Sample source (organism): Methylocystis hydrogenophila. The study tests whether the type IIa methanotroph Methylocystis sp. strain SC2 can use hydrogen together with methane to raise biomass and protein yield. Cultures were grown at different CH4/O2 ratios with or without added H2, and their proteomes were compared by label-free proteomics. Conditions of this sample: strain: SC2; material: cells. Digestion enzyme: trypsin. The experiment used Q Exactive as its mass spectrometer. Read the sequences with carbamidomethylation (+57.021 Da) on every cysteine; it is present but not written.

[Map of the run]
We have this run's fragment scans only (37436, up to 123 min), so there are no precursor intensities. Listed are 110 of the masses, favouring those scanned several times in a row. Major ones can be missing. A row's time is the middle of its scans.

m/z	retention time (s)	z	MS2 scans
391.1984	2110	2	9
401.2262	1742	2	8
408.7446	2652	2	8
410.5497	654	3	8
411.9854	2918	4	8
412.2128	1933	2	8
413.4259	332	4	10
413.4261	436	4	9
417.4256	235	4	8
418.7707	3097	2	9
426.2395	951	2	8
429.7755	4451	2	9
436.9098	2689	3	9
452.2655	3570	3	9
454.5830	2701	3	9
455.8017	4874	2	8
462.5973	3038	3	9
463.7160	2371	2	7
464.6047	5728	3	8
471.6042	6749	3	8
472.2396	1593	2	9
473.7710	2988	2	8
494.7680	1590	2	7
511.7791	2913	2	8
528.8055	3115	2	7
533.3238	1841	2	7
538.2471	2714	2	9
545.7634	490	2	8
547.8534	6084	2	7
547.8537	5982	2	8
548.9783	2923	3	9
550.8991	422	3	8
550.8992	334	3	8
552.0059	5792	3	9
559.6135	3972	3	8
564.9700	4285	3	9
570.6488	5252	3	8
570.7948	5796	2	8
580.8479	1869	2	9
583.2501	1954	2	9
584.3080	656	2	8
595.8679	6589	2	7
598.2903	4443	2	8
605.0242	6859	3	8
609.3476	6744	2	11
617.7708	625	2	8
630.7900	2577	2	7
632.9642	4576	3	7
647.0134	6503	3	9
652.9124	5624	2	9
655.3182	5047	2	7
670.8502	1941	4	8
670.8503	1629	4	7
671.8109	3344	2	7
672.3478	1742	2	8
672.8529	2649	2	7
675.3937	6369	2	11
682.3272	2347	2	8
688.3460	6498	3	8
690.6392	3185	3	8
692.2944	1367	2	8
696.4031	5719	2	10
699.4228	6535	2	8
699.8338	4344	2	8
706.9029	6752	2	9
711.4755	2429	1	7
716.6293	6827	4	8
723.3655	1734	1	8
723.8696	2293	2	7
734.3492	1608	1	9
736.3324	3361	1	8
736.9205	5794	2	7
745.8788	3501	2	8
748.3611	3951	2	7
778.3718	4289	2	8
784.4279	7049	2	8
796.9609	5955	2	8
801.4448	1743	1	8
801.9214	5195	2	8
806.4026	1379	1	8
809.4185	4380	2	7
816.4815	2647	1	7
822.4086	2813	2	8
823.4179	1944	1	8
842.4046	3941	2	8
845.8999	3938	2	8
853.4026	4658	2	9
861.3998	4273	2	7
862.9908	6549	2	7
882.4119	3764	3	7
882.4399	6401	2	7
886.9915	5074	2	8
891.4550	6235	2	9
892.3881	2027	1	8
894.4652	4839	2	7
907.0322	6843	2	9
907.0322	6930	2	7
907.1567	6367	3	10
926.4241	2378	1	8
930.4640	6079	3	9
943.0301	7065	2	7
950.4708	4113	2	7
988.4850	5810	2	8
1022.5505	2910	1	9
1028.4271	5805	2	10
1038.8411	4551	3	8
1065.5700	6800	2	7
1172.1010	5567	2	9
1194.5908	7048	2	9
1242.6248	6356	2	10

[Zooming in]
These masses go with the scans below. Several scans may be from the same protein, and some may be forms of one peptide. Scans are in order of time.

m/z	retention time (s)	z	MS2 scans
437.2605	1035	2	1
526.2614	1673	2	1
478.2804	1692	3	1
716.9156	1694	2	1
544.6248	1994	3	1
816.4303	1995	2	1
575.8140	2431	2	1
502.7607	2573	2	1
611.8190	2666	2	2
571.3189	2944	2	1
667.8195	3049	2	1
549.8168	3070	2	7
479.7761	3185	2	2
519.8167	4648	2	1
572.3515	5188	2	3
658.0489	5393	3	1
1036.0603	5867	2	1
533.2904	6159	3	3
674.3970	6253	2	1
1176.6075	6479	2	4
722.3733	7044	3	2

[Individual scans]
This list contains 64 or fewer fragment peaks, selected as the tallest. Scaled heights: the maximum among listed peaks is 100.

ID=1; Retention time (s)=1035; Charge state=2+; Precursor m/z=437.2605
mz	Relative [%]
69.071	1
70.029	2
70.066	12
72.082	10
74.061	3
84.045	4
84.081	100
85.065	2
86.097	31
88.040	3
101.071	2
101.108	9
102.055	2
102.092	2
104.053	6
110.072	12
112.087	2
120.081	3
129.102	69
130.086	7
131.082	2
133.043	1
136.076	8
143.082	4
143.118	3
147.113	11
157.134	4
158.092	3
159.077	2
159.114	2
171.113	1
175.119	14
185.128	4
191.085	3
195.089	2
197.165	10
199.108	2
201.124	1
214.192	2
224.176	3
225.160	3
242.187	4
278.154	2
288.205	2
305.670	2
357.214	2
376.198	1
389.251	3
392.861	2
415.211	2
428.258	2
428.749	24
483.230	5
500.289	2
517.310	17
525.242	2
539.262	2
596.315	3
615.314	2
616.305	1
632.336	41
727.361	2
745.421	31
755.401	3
Peptide: KLDQTLR [0.99]
Source protein: Phosphoenolpyruvate carboxylase (ppc, A0A3G8M6Q0, Methylocystis rosea)
Annotation: 74.061 imm. T, 84.045 imm. Q-NH3, 84.081 imm. K-NH3, 86.097 imm. L/I, 88.040 imm. D, 101.071 imm. Q, 101.108 a1, 112.087 imm. R-NH3, 158.092 y1-NH3, 175.119 y1, 214.192 a2, 224.176 b2-H2O, 225.160 b2-NH3, 242.187 b2, 288.205 y2, 357.214 b3, 389.251 y3, 428.258 p-H2O++, 428.749 p-NH3++, 517.310 y4, 615.314 y5-NH3, 632.336 y5, 745.421 y6

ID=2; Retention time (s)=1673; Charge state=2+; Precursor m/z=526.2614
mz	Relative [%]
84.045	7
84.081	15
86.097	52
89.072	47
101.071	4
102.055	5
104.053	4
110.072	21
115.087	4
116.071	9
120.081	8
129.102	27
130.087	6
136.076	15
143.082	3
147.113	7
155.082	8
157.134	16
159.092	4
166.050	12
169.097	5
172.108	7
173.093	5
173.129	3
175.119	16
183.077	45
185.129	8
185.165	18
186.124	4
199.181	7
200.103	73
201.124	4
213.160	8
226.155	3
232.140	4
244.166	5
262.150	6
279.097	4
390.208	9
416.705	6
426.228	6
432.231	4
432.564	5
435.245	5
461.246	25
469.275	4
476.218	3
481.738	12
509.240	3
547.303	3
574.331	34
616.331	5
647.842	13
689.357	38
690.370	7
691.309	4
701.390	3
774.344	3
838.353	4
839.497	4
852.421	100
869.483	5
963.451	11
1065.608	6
Peptide: AQYDLAQSR [0.99]
Source protein: a variant or close relative of Efflux transporter outer membrane subunit (F7D13_10375, A0ABX6EIC9, Methylocystis rosea)
Annotation: 84.045 imm. Q-NH3, 86.097 imm. L/I, 101.071 imm. Q, 136.076 imm. Y, 157.134 internal LA-CO, 172.108 a2, 175.119 y1, 183.077 b2-NH3, 185.129 internal LA, 200.103 b2, 262.150 y2, 279.097 internal YD, 390.208 y3, 461.246 y4, 481.738 y8-H2O++, 574.331 y5, 689.357 y6, 852.421 y7, 963.451 y8-NH3

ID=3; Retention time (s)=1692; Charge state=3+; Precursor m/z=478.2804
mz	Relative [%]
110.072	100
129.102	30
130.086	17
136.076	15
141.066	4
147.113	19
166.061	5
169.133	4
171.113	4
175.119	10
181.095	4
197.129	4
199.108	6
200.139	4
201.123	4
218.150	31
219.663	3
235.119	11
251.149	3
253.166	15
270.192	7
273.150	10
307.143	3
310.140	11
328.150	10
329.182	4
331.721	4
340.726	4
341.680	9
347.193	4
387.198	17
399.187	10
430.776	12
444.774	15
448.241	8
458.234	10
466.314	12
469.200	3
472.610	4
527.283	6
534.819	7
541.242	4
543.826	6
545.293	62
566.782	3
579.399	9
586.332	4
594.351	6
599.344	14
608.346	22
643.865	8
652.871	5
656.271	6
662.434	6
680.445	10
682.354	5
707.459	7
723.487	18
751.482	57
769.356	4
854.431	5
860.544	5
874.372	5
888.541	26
Peptide: IRPVITAHPTEAK [0.99]
Source protein: Phosphoenolpyruvate carboxylase (ppc, A0A3G8M6Q0, Methylocystis rosea)
Annotation: 110.072 imm. H, 129.102 y1-H2O, 130.086 y1-NH3, 147.113 y1, 169.133 internal PV-CO, 171.113 internal PT-CO, 175.119 b3-H2O++, 181.095 internal PT-H2O, 197.129 internal PV, 199.108 internal PT, 200.139 y2-H2O, 201.123 y2-NH3, 218.150 y2, 235.119 internal HP, 253.166 b2-NH3, 270.192 b2, 273.150 y5++, 310.140 internal PTE-H2O, 328.150 internal PTE, 329.182 y3-H2O, 331.721 b6-H2O++, 340.726 b6++, 341.680 y6++, 347.193 y3, 399.187 internal PTEA, 444.774 b8++, 448.241 y4, 466.314 b4, 527.283 y5-H2O, 534.819 b10-H2O++, 543.826 b10++, 545.293 y5, 579.399 b5, 599.344 b11-H2O++, 608.346 b11++, 643.865 b12++, 662.434 b6-H2O, 680.445 b6, 682.354 y6, 723.487 a7, 751.482 b7, 854.431 y8, 860.544 a8, 888.541 b8

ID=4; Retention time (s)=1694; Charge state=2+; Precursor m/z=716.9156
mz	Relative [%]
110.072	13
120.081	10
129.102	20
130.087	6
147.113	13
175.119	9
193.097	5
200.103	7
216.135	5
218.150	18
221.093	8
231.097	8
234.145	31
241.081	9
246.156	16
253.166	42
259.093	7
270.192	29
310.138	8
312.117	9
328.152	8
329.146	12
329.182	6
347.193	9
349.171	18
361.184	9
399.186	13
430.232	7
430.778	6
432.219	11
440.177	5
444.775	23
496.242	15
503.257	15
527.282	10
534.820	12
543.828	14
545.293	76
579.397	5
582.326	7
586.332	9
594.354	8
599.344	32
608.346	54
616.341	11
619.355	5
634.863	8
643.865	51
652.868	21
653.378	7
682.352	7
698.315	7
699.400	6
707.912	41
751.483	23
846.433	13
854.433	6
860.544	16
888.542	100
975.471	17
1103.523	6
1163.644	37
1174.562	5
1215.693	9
The same neutral mass as scan 3, in a different charge state and at about the same time. The peaks in common include that scan's b11++, b12++, y1, y2, y3, y5, y6 and y8.
Peptide: IRPVITAHPTEAK [0.99]
Source protein: Phosphoenolpyruvate carboxylase (ppc, A0A3G8M6Q0, Methylocystis rosea)
Annotation: 110.072 imm. H, 129.102 y1-H2O, 130.087 y1-NH3, 147.113 y1, 218.150 y2, 231.097 internal TE, 253.166 b2-NH3, 270.192 b2, 310.138 internal PTE-H2O, 328.152 internal PTE, 329.182 y3-H2O, 347.193 y3, 399.186 internal PTEA, 430.232 y4-H2O, 444.775 b8++, 527.282 y5-H2O, 534.820 b10-H2O++, 543.828 b10++, 545.293 y5, 579.397 b5, 582.326 y11++, 599.344 b11-H2O++, 608.346 b11++, 619.355 internal PVITAH, 634.863 b12-H2O++, 643.865 b12++, 682.352 y6, 707.912 p-H2O++, 751.483 b7, 854.433 y8, 860.544 a8, 888.542 b8, 1163.644 y11, 1215.693 b11

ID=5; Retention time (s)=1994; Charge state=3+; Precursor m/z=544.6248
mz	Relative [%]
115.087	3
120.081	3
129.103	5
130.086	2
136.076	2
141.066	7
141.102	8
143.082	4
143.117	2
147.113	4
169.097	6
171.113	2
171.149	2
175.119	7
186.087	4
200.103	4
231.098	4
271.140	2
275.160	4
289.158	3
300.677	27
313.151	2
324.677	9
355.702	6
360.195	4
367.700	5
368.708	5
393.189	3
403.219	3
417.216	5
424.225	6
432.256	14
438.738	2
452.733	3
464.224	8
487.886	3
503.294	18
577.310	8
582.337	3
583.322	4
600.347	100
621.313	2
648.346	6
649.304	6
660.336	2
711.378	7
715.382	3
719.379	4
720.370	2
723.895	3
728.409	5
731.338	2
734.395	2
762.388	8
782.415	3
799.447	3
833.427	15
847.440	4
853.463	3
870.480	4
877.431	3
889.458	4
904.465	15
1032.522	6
Peptide: GGAPTGHAIAAQPAGSIR [0.99]
Source protein: Phosphoenolpyruvate carboxylase (ppc, A0A3G8M6Q0, Methylocystis rosea)
Annotation: 115.087 internal AA-CO, 141.102 internal AP-CO, 143.082 internal AA, 169.097 internal AP, 175.119 y1, 186.087 b3, 200.103 internal AQ, 271.140 internal AAQ, 300.677 y6++, 313.151 internal PAGS, 355.702 y7-H2O++, 393.189 internal PTGH, 417.216 b10++, 432.256 y4, 452.733 b11++, 464.224 internal PTGHA, 503.294 y5, 577.310 internal PTGHAI, 582.337 y6-H2O, 583.322 y6-NH3, 600.347 y6, 621.313 a8, 649.304 b8, 711.378 y7-NH3, 715.382 y15-NH3++, 720.370 b17-H2O++, 723.895 y15++, 728.409 y7, 734.395 a9, 762.388 b9, 782.415 y8-NH3, 799.447 y8, 833.427 b10, 870.480 y9, 904.465 b11, 1032.522 b12

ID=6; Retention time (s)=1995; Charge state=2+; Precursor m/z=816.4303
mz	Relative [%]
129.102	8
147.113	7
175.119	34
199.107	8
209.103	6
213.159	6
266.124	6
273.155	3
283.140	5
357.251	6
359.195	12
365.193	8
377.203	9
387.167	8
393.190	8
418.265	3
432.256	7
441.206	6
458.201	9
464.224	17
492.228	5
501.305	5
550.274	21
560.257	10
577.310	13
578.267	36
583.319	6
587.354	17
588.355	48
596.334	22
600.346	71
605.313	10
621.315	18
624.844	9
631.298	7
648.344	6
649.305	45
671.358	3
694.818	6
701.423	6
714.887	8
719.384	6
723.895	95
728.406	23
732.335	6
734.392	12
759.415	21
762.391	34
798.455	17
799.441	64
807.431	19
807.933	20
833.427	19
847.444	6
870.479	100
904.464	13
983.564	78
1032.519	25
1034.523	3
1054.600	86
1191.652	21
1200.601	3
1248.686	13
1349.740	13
The same neutral mass as scan 5, at another charge and at about the same time. Recurring here: that scan's b12, y1, y4, y6, y7, y8, y9 and y15++.
Peptide: GGAPTGHAIAAQPAGSIR [0.99]
Source protein: Phosphoenolpyruvate carboxylase (ppc, A0A3G8M6Q0, Methylocystis rosea)
Annotation: 175.119 y1, 199.107 internal PT, 209.103 internal HA, 266.124 internal GHA, 283.140 b4, 393.190 internal PTGH, 432.256 y4, 441.206 b6, 464.224 internal PTGHA, 550.274 a7, 560.257 b7-H2O, 577.310 internal PTGHAI, 578.267 b7, 583.319 y6-NH3, 596.334 y12++, 600.346 y6, 621.315 a8, 624.844 y13++, 631.298 b8-H2O, 649.305 b8, 714.887 y15-H2O++, 723.895 y15++, 728.406 y7, 734.392 a9, 759.415 y16++, 762.391 b9, 799.441 y8, 807.431 p-H2O++, 807.933 p-H2O++ isotope, 833.427 b10, 870.479 y9, 904.464 b11, 983.564 y10, 1032.519 b12, 1054.600 y11, 1191.652 y12, 1200.601 b14, 1248.686 y13, 1349.740 y14

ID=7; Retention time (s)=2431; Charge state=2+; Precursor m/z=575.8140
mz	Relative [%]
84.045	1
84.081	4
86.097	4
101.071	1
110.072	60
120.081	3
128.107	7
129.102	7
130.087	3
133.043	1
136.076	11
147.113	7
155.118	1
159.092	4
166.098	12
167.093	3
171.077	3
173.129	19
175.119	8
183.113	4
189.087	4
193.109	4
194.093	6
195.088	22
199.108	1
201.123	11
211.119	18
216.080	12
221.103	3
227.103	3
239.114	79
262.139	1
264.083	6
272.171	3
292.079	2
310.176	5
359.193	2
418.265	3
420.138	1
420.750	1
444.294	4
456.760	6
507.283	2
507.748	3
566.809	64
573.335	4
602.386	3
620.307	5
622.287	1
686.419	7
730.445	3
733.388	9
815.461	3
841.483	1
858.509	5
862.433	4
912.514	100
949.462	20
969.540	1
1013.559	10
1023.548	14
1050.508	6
Peptide: HTPEIEAVVR [0.99]
Source protein: Phosphoenolpyruvate carboxylase (ppc, A0A3G8M6Q0, Methylocystis rosea)
Annotation: 84.045 imm. E-H2O, 86.097 imm. L/I, 110.072 imm. H, 175.119 y1, 199.108 internal TP, 211.119 a2, 221.103 b2-H2O, 227.103 internal PE, 239.114 b2, 444.294 y4, 456.760 y8++, 507.283 y9++, 566.809 p-H2O++, 573.335 y5, 686.419 y6, 815.461 y7, 912.514 y8, 1013.559 y9

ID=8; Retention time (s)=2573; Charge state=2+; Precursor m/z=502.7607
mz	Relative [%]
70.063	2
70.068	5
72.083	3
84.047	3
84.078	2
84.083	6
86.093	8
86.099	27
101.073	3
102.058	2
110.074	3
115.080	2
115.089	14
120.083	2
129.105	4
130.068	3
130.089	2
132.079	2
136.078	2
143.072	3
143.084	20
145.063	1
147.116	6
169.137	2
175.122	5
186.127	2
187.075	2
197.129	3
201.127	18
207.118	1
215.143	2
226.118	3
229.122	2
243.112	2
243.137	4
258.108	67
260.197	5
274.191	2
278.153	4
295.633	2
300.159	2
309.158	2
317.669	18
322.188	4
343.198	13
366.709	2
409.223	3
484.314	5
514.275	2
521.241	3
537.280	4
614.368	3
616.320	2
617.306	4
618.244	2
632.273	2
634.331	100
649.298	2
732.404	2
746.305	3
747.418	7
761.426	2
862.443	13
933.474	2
Peptide: AADIPQSFR [0.99]
Source protein: Phosphoenolpyruvate carboxylase (ppc, A0A3G8M6Q0, Methylocystis rosea)
Annotation: 70.063 imm. P, 86.099 imm. L/I, 120.083 imm. F, 175.122 y1, 226.118 internal PQ, 258.108 b3, 300.159 internal ADI, 309.158 y5-NH3++, 317.669 y5++, 322.188 y2, 409.223 y3, 537.280 y4, 616.320 y5-H2O, 617.306 y5-NH3, 634.331 y5, 747.418 y6, 862.443 y7, 933.474 y8
Likely co-fragmented peptide: RDWCQIQAGDMK, charge 3, m/z 503.23; its peaks: 278.153 y2, 521.241 y5, 618.244 b4, 649.298 y6, 746.305 b5

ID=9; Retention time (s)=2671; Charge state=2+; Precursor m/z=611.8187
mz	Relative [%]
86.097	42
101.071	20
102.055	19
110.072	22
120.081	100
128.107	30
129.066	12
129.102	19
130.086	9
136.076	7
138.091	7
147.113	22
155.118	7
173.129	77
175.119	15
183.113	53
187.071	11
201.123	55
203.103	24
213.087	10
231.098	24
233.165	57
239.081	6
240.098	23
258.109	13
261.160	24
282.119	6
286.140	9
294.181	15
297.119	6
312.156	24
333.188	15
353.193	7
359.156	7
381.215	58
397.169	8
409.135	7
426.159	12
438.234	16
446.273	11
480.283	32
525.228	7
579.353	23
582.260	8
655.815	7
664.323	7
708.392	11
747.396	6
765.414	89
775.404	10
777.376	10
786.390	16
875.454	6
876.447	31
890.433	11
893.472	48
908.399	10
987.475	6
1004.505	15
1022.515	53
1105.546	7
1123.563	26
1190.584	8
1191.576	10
Peptide: VTEQGEVVSFK [0.99]
Source protein: Phosphoenolpyruvate carboxylase (ppc, A0A3G8M6Q0, Methylocystis rosea)
Annotation: 101.071 imm. Q, 102.055 imm. E, 120.081 imm. F, 129.102 y1-H2O, 130.086 y1-NH3, 147.113 y1, 173.129 a2, 183.113 b2-H2O, 187.071 internal GE, 201.123 b2, 203.103 internal TE-CO, 213.087 internal TE-H2O, 231.098 internal TE, 240.098 internal EQ-H2O, 258.109 internal EQ, 286.140 internal GEV, 294.181 y2, 312.156 b3-H2O, 359.156 internal TEQ, 381.215 y3, 438.234 y8-H2O++, 480.283 y4, 579.353 y5, 708.392 y6, 747.396 y7-H2O, 765.414 y7, 875.454 y8-H2O, 876.447 y8-NH3, 893.472 y8, 1004.505 y9-H2O, 1022.515 y9, 1105.546 y10-H2O, 1123.563 y10

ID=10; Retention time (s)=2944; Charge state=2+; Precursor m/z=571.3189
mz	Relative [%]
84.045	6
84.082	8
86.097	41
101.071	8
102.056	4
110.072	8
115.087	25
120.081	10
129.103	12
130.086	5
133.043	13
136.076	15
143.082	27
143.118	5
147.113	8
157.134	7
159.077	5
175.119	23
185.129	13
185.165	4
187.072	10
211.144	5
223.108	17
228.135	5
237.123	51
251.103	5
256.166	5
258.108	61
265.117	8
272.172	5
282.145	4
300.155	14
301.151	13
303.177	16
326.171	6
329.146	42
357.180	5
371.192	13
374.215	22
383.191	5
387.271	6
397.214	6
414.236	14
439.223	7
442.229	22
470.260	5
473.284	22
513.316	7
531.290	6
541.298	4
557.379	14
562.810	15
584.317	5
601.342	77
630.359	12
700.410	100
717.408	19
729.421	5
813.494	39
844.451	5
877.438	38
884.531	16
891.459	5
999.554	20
Peptide: no reliable match

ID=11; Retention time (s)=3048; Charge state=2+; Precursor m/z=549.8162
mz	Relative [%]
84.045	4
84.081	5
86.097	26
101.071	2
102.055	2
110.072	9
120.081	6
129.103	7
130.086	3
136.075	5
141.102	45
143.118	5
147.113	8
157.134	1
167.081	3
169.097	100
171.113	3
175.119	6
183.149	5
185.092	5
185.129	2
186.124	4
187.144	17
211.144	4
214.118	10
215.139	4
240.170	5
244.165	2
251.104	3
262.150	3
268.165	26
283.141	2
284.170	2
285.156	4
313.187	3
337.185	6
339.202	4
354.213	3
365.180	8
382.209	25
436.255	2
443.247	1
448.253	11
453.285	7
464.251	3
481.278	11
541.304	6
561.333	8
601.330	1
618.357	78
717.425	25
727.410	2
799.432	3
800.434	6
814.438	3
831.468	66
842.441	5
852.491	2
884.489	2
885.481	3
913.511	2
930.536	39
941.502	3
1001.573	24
Peptide: unassigned

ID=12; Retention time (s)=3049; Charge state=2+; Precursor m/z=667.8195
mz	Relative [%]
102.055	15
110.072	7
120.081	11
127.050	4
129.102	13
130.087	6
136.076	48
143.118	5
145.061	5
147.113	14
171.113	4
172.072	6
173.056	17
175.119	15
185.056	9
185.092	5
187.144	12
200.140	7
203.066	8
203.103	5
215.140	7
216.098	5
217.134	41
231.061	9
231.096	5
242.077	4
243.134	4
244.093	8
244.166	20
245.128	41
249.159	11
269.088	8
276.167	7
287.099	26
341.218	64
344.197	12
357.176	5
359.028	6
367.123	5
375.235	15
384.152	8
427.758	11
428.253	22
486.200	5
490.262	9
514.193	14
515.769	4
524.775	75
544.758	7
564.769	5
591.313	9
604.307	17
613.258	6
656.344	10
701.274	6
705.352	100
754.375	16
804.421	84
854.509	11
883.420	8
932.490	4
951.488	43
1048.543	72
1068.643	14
Peptide: DGNPFVTNDVTR [0.99]
Source protein: Phosphoenolpyruvate carboxylase (ppc, A0A3G8M6Q0, Methylocystis rosea)
Annotation: 120.081 imm. F, 145.061 a2, 172.072 internal GN, 173.056 b2, 175.119 y1, 216.098 internal TN, 217.134 internal PF-CO, 245.128 internal PF, 269.088 b3-H2O, 276.167 y2, 287.099 b3, 344.197 internal PFV, 367.123 b4-NH3, 375.235 y3, 384.152 b4, 490.262 y4, 514.193 b5-NH3, 515.769 y9-H2O++, 524.775 y9++, 604.307 y5, 613.258 b6-NH3, 705.352 y6, 804.421 y7, 951.488 y8, 1048.543 y9

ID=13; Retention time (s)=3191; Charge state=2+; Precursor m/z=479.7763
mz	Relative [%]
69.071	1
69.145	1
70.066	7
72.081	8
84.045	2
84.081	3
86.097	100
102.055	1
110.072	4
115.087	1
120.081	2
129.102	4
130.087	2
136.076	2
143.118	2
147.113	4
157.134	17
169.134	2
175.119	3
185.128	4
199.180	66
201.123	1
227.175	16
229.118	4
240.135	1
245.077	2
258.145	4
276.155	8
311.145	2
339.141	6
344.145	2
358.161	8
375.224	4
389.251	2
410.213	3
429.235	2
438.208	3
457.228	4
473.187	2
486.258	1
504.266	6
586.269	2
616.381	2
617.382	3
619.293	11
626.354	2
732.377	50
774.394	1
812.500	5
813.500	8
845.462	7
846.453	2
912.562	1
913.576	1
Peptide: LIIDEVEK [0.60]; alternatively LILDEVEK [0.35]
Mass alone cannot separate the I and L versions.
Source protein: Phosphoenolpyruvate carboxylase (ppc, A0A3G8M6Q0, Methylocystis rosea)
Annotation for the first candidate: 72.081 imm. V, 84.045 imm. E-H2O, 84.081 imm. K-NH3, 86.097 imm. L/I, 102.055 imm. E, 129.102 y1-H2O, 130.087 y1-NH3, 147.113 y1, 199.180 a2, 201.123 internal ID-CO, 227.175 b2, 229.118 internal ID, 245.077 internal DE, 258.145 y2-H2O, 276.155 y2, 344.145 internal DEV, 358.161 internal IDE, 375.224 y3, 457.228 internal IDEV, 473.187 internal DEVE, 486.258 y4-H2O, 504.266 y4, 619.293 y5, 732.377 y6, 845.462 y7

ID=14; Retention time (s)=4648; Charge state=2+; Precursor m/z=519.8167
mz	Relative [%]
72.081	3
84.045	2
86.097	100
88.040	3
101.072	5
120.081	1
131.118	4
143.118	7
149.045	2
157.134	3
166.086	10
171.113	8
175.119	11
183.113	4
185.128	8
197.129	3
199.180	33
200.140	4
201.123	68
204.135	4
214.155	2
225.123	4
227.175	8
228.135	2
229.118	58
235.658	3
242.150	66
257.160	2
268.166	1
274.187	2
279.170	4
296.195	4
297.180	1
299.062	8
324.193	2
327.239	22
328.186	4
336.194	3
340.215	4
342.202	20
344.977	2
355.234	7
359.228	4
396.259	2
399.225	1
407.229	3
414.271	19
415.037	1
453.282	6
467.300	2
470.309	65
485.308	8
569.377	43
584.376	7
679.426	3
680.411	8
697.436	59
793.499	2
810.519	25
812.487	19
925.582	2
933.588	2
Peptide: DLLQVPVVR [0.99]
Source protein: Phosphoenolpyruvate carboxylase (ppc, A0A3G8M6Q0, Methylocystis rosea)
Annotation: 72.081 imm. V, 84.045 imm. Q-NH3, 86.097 imm. L/I, 88.040 a1, 101.072 imm. Q, 175.119 y1, 197.129 internal VP, 200.140 internal QV-CO, 201.123 a2, 214.155 internal LQ-CO, 228.135 internal QV, 229.118 b2, 235.658 y4++, 242.150 internal LQ, 257.160 y2-NH3, 274.187 y2, 296.195 internal VPV, 324.193 b3-H2O, 342.202 b3, 355.234 internal LLQ, 453.282 y4-NH3, 470.309 y4, 569.377 y5, 680.411 y6-NH3, 697.436 y6, 793.499 y7-NH3, 810.519 y7
Likely co-fragmented peptide: LIDLVAPIGK, charge 2, m/z 519.83; its peaks: 204.135 y2, 227.175 b2, 414.271 y4, 485.308 y5, 584.376 y6, 812.487 y8

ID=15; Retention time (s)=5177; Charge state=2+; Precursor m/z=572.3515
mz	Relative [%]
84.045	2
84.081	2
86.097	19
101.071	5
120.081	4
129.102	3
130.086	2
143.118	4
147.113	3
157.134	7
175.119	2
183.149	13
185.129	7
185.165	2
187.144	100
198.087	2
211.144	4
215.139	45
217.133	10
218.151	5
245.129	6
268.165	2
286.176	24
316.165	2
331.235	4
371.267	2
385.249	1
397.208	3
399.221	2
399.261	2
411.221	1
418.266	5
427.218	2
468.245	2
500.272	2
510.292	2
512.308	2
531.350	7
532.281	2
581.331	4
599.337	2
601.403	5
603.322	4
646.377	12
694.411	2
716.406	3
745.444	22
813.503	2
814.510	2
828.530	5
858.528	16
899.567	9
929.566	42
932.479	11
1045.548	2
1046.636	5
Peptide: TLALVDLSIAK [0.99]
Source protein: Phosphoenolpyruvate carboxylase (ppc, A0A3G8M6Q0, Methylocystis rosea)
Annotation: 84.081 imm. K-NH3, 86.097 imm. L/I, 129.102 y1-H2O, 130.086 y1-NH3, 147.113 y1, 157.134 internal LA-CO, 185.129 internal LA, 187.144 a2, 215.139 b2, 218.151 y2, 268.165 b3-H2O, 286.176 b3, 331.235 y3, 371.267 a4, 399.221 internal ALVD, 399.261 b4, 418.266 y4, 531.350 y5, 646.377 y6, 745.444 y7, 858.528 y8, 929.566 y9

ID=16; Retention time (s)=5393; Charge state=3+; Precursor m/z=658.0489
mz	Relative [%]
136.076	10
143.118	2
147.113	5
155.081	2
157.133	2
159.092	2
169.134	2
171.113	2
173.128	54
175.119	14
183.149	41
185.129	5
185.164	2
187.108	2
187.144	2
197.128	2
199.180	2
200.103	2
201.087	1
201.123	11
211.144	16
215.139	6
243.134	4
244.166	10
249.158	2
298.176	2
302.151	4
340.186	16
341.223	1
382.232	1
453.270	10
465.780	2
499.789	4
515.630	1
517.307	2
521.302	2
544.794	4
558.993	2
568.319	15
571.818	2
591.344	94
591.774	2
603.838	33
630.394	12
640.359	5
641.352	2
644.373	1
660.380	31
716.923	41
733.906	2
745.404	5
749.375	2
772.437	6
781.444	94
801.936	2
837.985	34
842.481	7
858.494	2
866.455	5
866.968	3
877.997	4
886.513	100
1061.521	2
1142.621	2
Peptide: no peptide assigned

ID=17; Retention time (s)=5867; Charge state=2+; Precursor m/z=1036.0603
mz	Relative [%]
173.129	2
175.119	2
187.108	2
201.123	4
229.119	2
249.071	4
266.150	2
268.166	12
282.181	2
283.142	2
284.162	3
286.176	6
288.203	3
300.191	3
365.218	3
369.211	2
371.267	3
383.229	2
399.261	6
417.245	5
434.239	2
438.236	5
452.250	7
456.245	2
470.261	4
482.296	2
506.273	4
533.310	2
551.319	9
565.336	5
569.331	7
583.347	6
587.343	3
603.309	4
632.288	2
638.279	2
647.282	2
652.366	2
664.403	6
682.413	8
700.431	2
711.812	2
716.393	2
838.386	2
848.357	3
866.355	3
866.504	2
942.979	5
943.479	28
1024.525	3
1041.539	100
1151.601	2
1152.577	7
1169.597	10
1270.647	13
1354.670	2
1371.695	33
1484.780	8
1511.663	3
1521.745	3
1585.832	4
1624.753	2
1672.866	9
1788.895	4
Peptide: VSVISTITTQPPMIADELR [0.99]
Source protein: NYN domain-containing protein (EHO51_11545, A0A3G8M7P4, Methylocystis rosea)
Annotation: 173.129 internal IS-CO, 175.119 y1, 187.108 b2, 201.123 internal IS, 268.166 b3-H2O, 282.181 internal SVI-H2O, 286.176 b3, 288.203 y2, 300.191 internal SVI, 371.267 a4, 399.261 b4, 417.245 y3, 569.331 b6-H2O, 587.343 b6, 603.309 y5, 682.413 b7-H2O, 716.393 y6, 1041.539 y9, 1152.577 y10-NH3, 1169.597 y10, 1270.647 y11, 1354.670 y12-NH3, 1371.695 y12, 1484.780 y13, 1585.832 y14, 1672.866 y15

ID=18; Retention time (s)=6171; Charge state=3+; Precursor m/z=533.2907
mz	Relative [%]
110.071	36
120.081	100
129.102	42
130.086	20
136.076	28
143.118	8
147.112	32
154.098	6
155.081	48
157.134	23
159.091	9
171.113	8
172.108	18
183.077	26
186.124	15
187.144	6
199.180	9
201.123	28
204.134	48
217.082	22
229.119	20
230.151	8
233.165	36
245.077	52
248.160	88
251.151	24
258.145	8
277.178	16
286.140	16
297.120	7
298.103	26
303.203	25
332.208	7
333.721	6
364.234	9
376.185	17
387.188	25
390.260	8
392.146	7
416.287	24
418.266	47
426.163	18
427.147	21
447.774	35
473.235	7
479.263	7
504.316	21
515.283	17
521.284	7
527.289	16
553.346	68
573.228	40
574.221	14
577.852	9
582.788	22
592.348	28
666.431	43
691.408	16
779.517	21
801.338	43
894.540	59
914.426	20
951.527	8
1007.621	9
Peptide: QADEFIDLIHLVGK [0.99]
Source protein: NYN domain-containing protein (EHO51_11545, A0A3G8M7P4, Methylocystis rosea)
Annotation: 110.071 imm. H, 120.081 imm. F, 129.102 y1-H2O, 130.086 y1-NH3, 147.112 y1, 172.108 a2, 183.077 b2-NH3, 186.124 y2-H2O, 201.123 internal ID-CO, 204.134 y2, 217.082 internal DE-CO, 229.119 internal ID, 245.077 internal DE, 251.151 internal IH, 277.178 y5++, 297.120 b3-H2O, 298.103 b3-NH3, 303.203 y3, 333.721 y6++, 364.234 internal LIH, 376.185 internal FID, 390.260 y7++, 392.146 internal DEF, 416.287 y4, 426.163 b4-H2O, 427.147 b4-NH3, 447.774 y8++, 479.263 internal DLIH, 504.316 y9++, 527.289 p-H2O+++, 553.346 y5, 573.228 b5-H2O, 577.852 y10++, 582.788 b10-H2O++, 666.431 y6, 779.517 y7, 801.338 b7-H2O, 894.540 y8, 914.426 b8-H2O, 1007.621 y9

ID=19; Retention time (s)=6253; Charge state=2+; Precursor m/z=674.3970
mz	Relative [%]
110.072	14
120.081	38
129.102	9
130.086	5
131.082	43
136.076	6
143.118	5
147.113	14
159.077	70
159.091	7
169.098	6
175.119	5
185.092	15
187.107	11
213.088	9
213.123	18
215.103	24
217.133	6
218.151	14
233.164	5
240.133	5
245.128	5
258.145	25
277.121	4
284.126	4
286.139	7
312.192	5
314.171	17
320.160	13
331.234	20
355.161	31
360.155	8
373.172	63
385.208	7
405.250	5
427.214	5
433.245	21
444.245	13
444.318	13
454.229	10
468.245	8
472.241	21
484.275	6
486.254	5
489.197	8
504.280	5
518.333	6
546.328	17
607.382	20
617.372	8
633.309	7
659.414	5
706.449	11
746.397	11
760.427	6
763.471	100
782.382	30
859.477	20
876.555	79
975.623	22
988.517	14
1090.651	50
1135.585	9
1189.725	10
Peptide: SAVDVLGVYLLAK [0.99]
Source protein: Phosphoenolpyruvate carboxylase (ppc, A0A3G8M6Q0, Methylocystis rosea)
Annotation: 129.102 y1-H2O, 130.086 y1-NH3, 131.082 a2, 136.076 imm. Y, 147.113 y1, 159.077 b2, 187.107 internal VD-CO, 215.103 internal VD, 218.151 y2, 240.133 b3-H2O, 258.145 b3, 286.139 internal AVD, 314.171 internal VDV, 320.160 internal GVY, 331.234 y3, 355.161 b4-H2O, 373.172 b4, 385.208 internal AVDV, 433.245 internal LGVY, 444.245 a5, 444.318 y4, 454.229 b5-H2O, 472.241 b5, 607.382 y5, 706.449 y6, 763.471 y7, 876.555 y8, 975.623 y9, 1090.651 y10, 1189.725 y11

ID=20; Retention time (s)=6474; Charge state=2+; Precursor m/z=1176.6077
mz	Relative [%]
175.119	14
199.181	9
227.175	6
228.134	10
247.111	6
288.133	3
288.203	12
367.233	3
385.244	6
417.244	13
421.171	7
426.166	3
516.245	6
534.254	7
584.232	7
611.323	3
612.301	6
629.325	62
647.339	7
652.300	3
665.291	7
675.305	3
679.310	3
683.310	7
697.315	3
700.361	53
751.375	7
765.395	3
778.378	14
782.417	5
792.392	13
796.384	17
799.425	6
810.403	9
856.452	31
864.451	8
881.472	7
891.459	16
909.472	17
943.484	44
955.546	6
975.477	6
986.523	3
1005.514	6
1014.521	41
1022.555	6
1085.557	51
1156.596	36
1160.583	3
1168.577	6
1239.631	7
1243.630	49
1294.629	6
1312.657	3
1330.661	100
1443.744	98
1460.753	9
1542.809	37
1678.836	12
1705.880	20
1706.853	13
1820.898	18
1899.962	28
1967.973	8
Peptide: LLGTFDYVLSSAAASGVAPDEIR [0.99]
Source protein: Phosphoenolpyruvate carboxylase (ppc, A0A3G8M6Q0, Methylocystis rosea)
Annotation: 175.119 y1, 199.181 a2, 227.175 b2, 228.134 internal GVA, 288.203 y2, 367.233 b4-H2O, 385.244 b4, 417.244 y3, 421.171 internal GTFD, 426.166 internal FDY, 612.301 y5-NH3, 629.325 y5, 647.339 b6, 700.361 y6, 792.392 b7-H2O, 799.425 y7, 810.403 b7, 856.452 y8, 881.472 a8, 891.459 b8-H2O, 909.472 b8, 943.484 y9, 975.477 y19-H2O++, 1014.521 y10, 1022.555 b9, 1085.557 y11, 1156.596 y12, 1243.630 y13, 1312.657 y14-H2O, 1330.661 y14, 1443.744 y15, 1542.809 y16, 1705.880 y17, 1820.898 y18, 1967.973 y19

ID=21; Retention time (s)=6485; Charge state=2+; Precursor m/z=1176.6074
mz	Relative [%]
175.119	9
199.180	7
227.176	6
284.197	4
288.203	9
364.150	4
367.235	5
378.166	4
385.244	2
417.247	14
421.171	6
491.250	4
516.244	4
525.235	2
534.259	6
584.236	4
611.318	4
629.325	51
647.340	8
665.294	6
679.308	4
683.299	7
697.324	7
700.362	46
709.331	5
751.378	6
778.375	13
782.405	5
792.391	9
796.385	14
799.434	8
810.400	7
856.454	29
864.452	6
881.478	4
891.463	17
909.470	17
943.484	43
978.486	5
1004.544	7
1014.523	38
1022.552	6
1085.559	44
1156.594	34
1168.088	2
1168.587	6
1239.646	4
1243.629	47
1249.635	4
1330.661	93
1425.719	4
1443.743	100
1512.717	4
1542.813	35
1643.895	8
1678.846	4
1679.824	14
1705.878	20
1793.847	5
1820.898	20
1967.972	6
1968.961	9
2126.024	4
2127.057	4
The same precursor as scan 20 and at about the same time. Recurring here: that scan's y12, y13, y14, y15, y16, y17, y18 and y19.
Peptide: LLGTFDYVLSSAAASGVAPDEIR [0.99]
Source protein: Phosphoenolpyruvate carboxylase (ppc, A0A3G8M6Q0, Methylocystis rosea)
Annotation: 175.119 y1, 199.180 a2, 227.176 b2, 284.197 b3, 288.203 y2, 364.150 internal TFD, 367.235 b4-H2O, 378.166 internal DYV, 385.244 b4, 417.247 y3, 421.171 internal GTFD, 491.250 internal DYVL, 525.235 internal FDYV, 611.318 y5-H2O, 629.325 y5, 647.340 b6, 700.362 y6, 782.405 y7-NH3, 792.391 b7-H2O, 799.434 y7, 810.400 b7, 856.454 y8, 881.478 a8, 891.463 b8-H2O, 909.470 b8, 943.484 y9, 1004.544 b9-H2O, 1014.523 y10, 1022.552 b9, 1085.559 y11, 1156.594 y12, 1168.088 p-NH3++, 1243.629 y13, 1330.661 y14, 1443.743 y15, 1542.813 y16, 1705.878 y17, 1820.898 y18, 1967.972 y19, 1968.961 y19 isotope, 2126.024 y21

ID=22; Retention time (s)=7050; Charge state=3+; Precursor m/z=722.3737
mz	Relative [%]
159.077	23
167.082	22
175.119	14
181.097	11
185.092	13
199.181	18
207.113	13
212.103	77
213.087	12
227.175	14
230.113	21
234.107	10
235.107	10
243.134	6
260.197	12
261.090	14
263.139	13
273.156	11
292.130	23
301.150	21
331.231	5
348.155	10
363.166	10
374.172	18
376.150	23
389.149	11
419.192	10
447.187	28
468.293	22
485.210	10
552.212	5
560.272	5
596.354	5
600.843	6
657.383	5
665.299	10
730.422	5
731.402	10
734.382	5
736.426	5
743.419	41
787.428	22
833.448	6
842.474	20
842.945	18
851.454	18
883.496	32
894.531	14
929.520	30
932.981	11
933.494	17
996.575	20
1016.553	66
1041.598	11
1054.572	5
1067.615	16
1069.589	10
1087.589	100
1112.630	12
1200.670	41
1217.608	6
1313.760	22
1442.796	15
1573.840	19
Peptide: GTAAYQMELLASSVFQHALK [0.99]
Source protein: Phosphoenolpyruvate carboxylase (ppc, A0A3G8M6Q0, Methylocystis rosea)
Annotation: 159.077 b2, 199.181 internal LL-CO, 207.113 internal AY-CO, 212.103 b3-H2O, 227.175 internal LL, 230.113 b3, 235.107 internal AY, 243.134 internal EL, 260.197 y2, 261.090 internal ME, 273.156 a4, 292.130 internal YQ, 301.150 b4, 331.231 y3, 363.166 internal AYQ, 374.172 internal MEL, 389.149 internal QME, 468.293 y4, 552.212 internal YQME, 596.354 y5, 600.843 y11++, 657.383 y12++, 743.419 y6, 787.428 y14++, 842.945 y15-NH3++, 851.454 y15++, 929.520 y8, 932.981 y16++, 1016.553 y9, 1069.589 y10-H2O, 1087.589 y10, 1200.670 y11, 1313.760 y12, 1442.796 y13, 1573.840 y14

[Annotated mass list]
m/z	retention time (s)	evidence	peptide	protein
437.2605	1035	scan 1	KLDQTLR	ppc
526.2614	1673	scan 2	AQYDLAQSR	a variant or close relative of Efflux transporter outer membrane subunit (A0ABX6EIC9)
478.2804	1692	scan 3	IRPVITAHPTEAK	ppc
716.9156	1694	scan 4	IRPVITAHPTEAK	ppc
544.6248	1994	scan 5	GGAPTGHAIAAQPAGSIR	ppc
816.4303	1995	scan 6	GGAPTGHAIAAQPAGSIR	ppc
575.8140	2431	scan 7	HTPEIEAVVR	ppc
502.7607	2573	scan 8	AADIPQSFR	ppc
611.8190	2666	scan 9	VTEQGEVVSFK	ppc
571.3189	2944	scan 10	unknown	-
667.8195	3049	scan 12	DGNPFVTNDVTR	ppc
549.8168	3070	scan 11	unknown	-
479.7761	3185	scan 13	LIIDEVEK (I or L uncertain)	ppc
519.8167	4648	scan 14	DLLQVPVVR	ppc
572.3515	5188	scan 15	TLALVDLSIAK	ppc
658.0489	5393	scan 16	unknown	-
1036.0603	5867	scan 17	VSVISTITTQPPMIADELR	NYN domain-containing protein (A0A3G8M7P4)
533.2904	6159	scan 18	QADEFIDLIHLVGK	NYN domain-containing protein (A0A3G8M7P4)
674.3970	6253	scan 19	SAVDVLGVYLLAK	ppc
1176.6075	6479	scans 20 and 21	LLGTFDYVLSSAAASGVAPDEIR	ppc
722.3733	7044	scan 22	GTAAYQMELLASSVFQHALK	ppc

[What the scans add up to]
- Scans 1, 3, 4, 5, 6, 7, 8, 9, 12, 13, 14, 15, 19, 20, 21 and 22: 13 peptides of Phosphoenolpyruvate carboxylase (ppc, A0A3G8M6Q0, Methylocystis rosea). These scans cover residues 43-52, 103-125, 133-145, 256-267, 298-306, 341-347, 497-509, 546-554, 617-634, 639-649, 654-673 and 797-815 of its 917 residues.
- Scans 17 and 18: 2 peptides of NYN domain-containing protein (EHO51_11545, A0A3G8M7P4, Methylocystis rosea). These scans cover residues 136-154 and 156-169 of its 203 residues.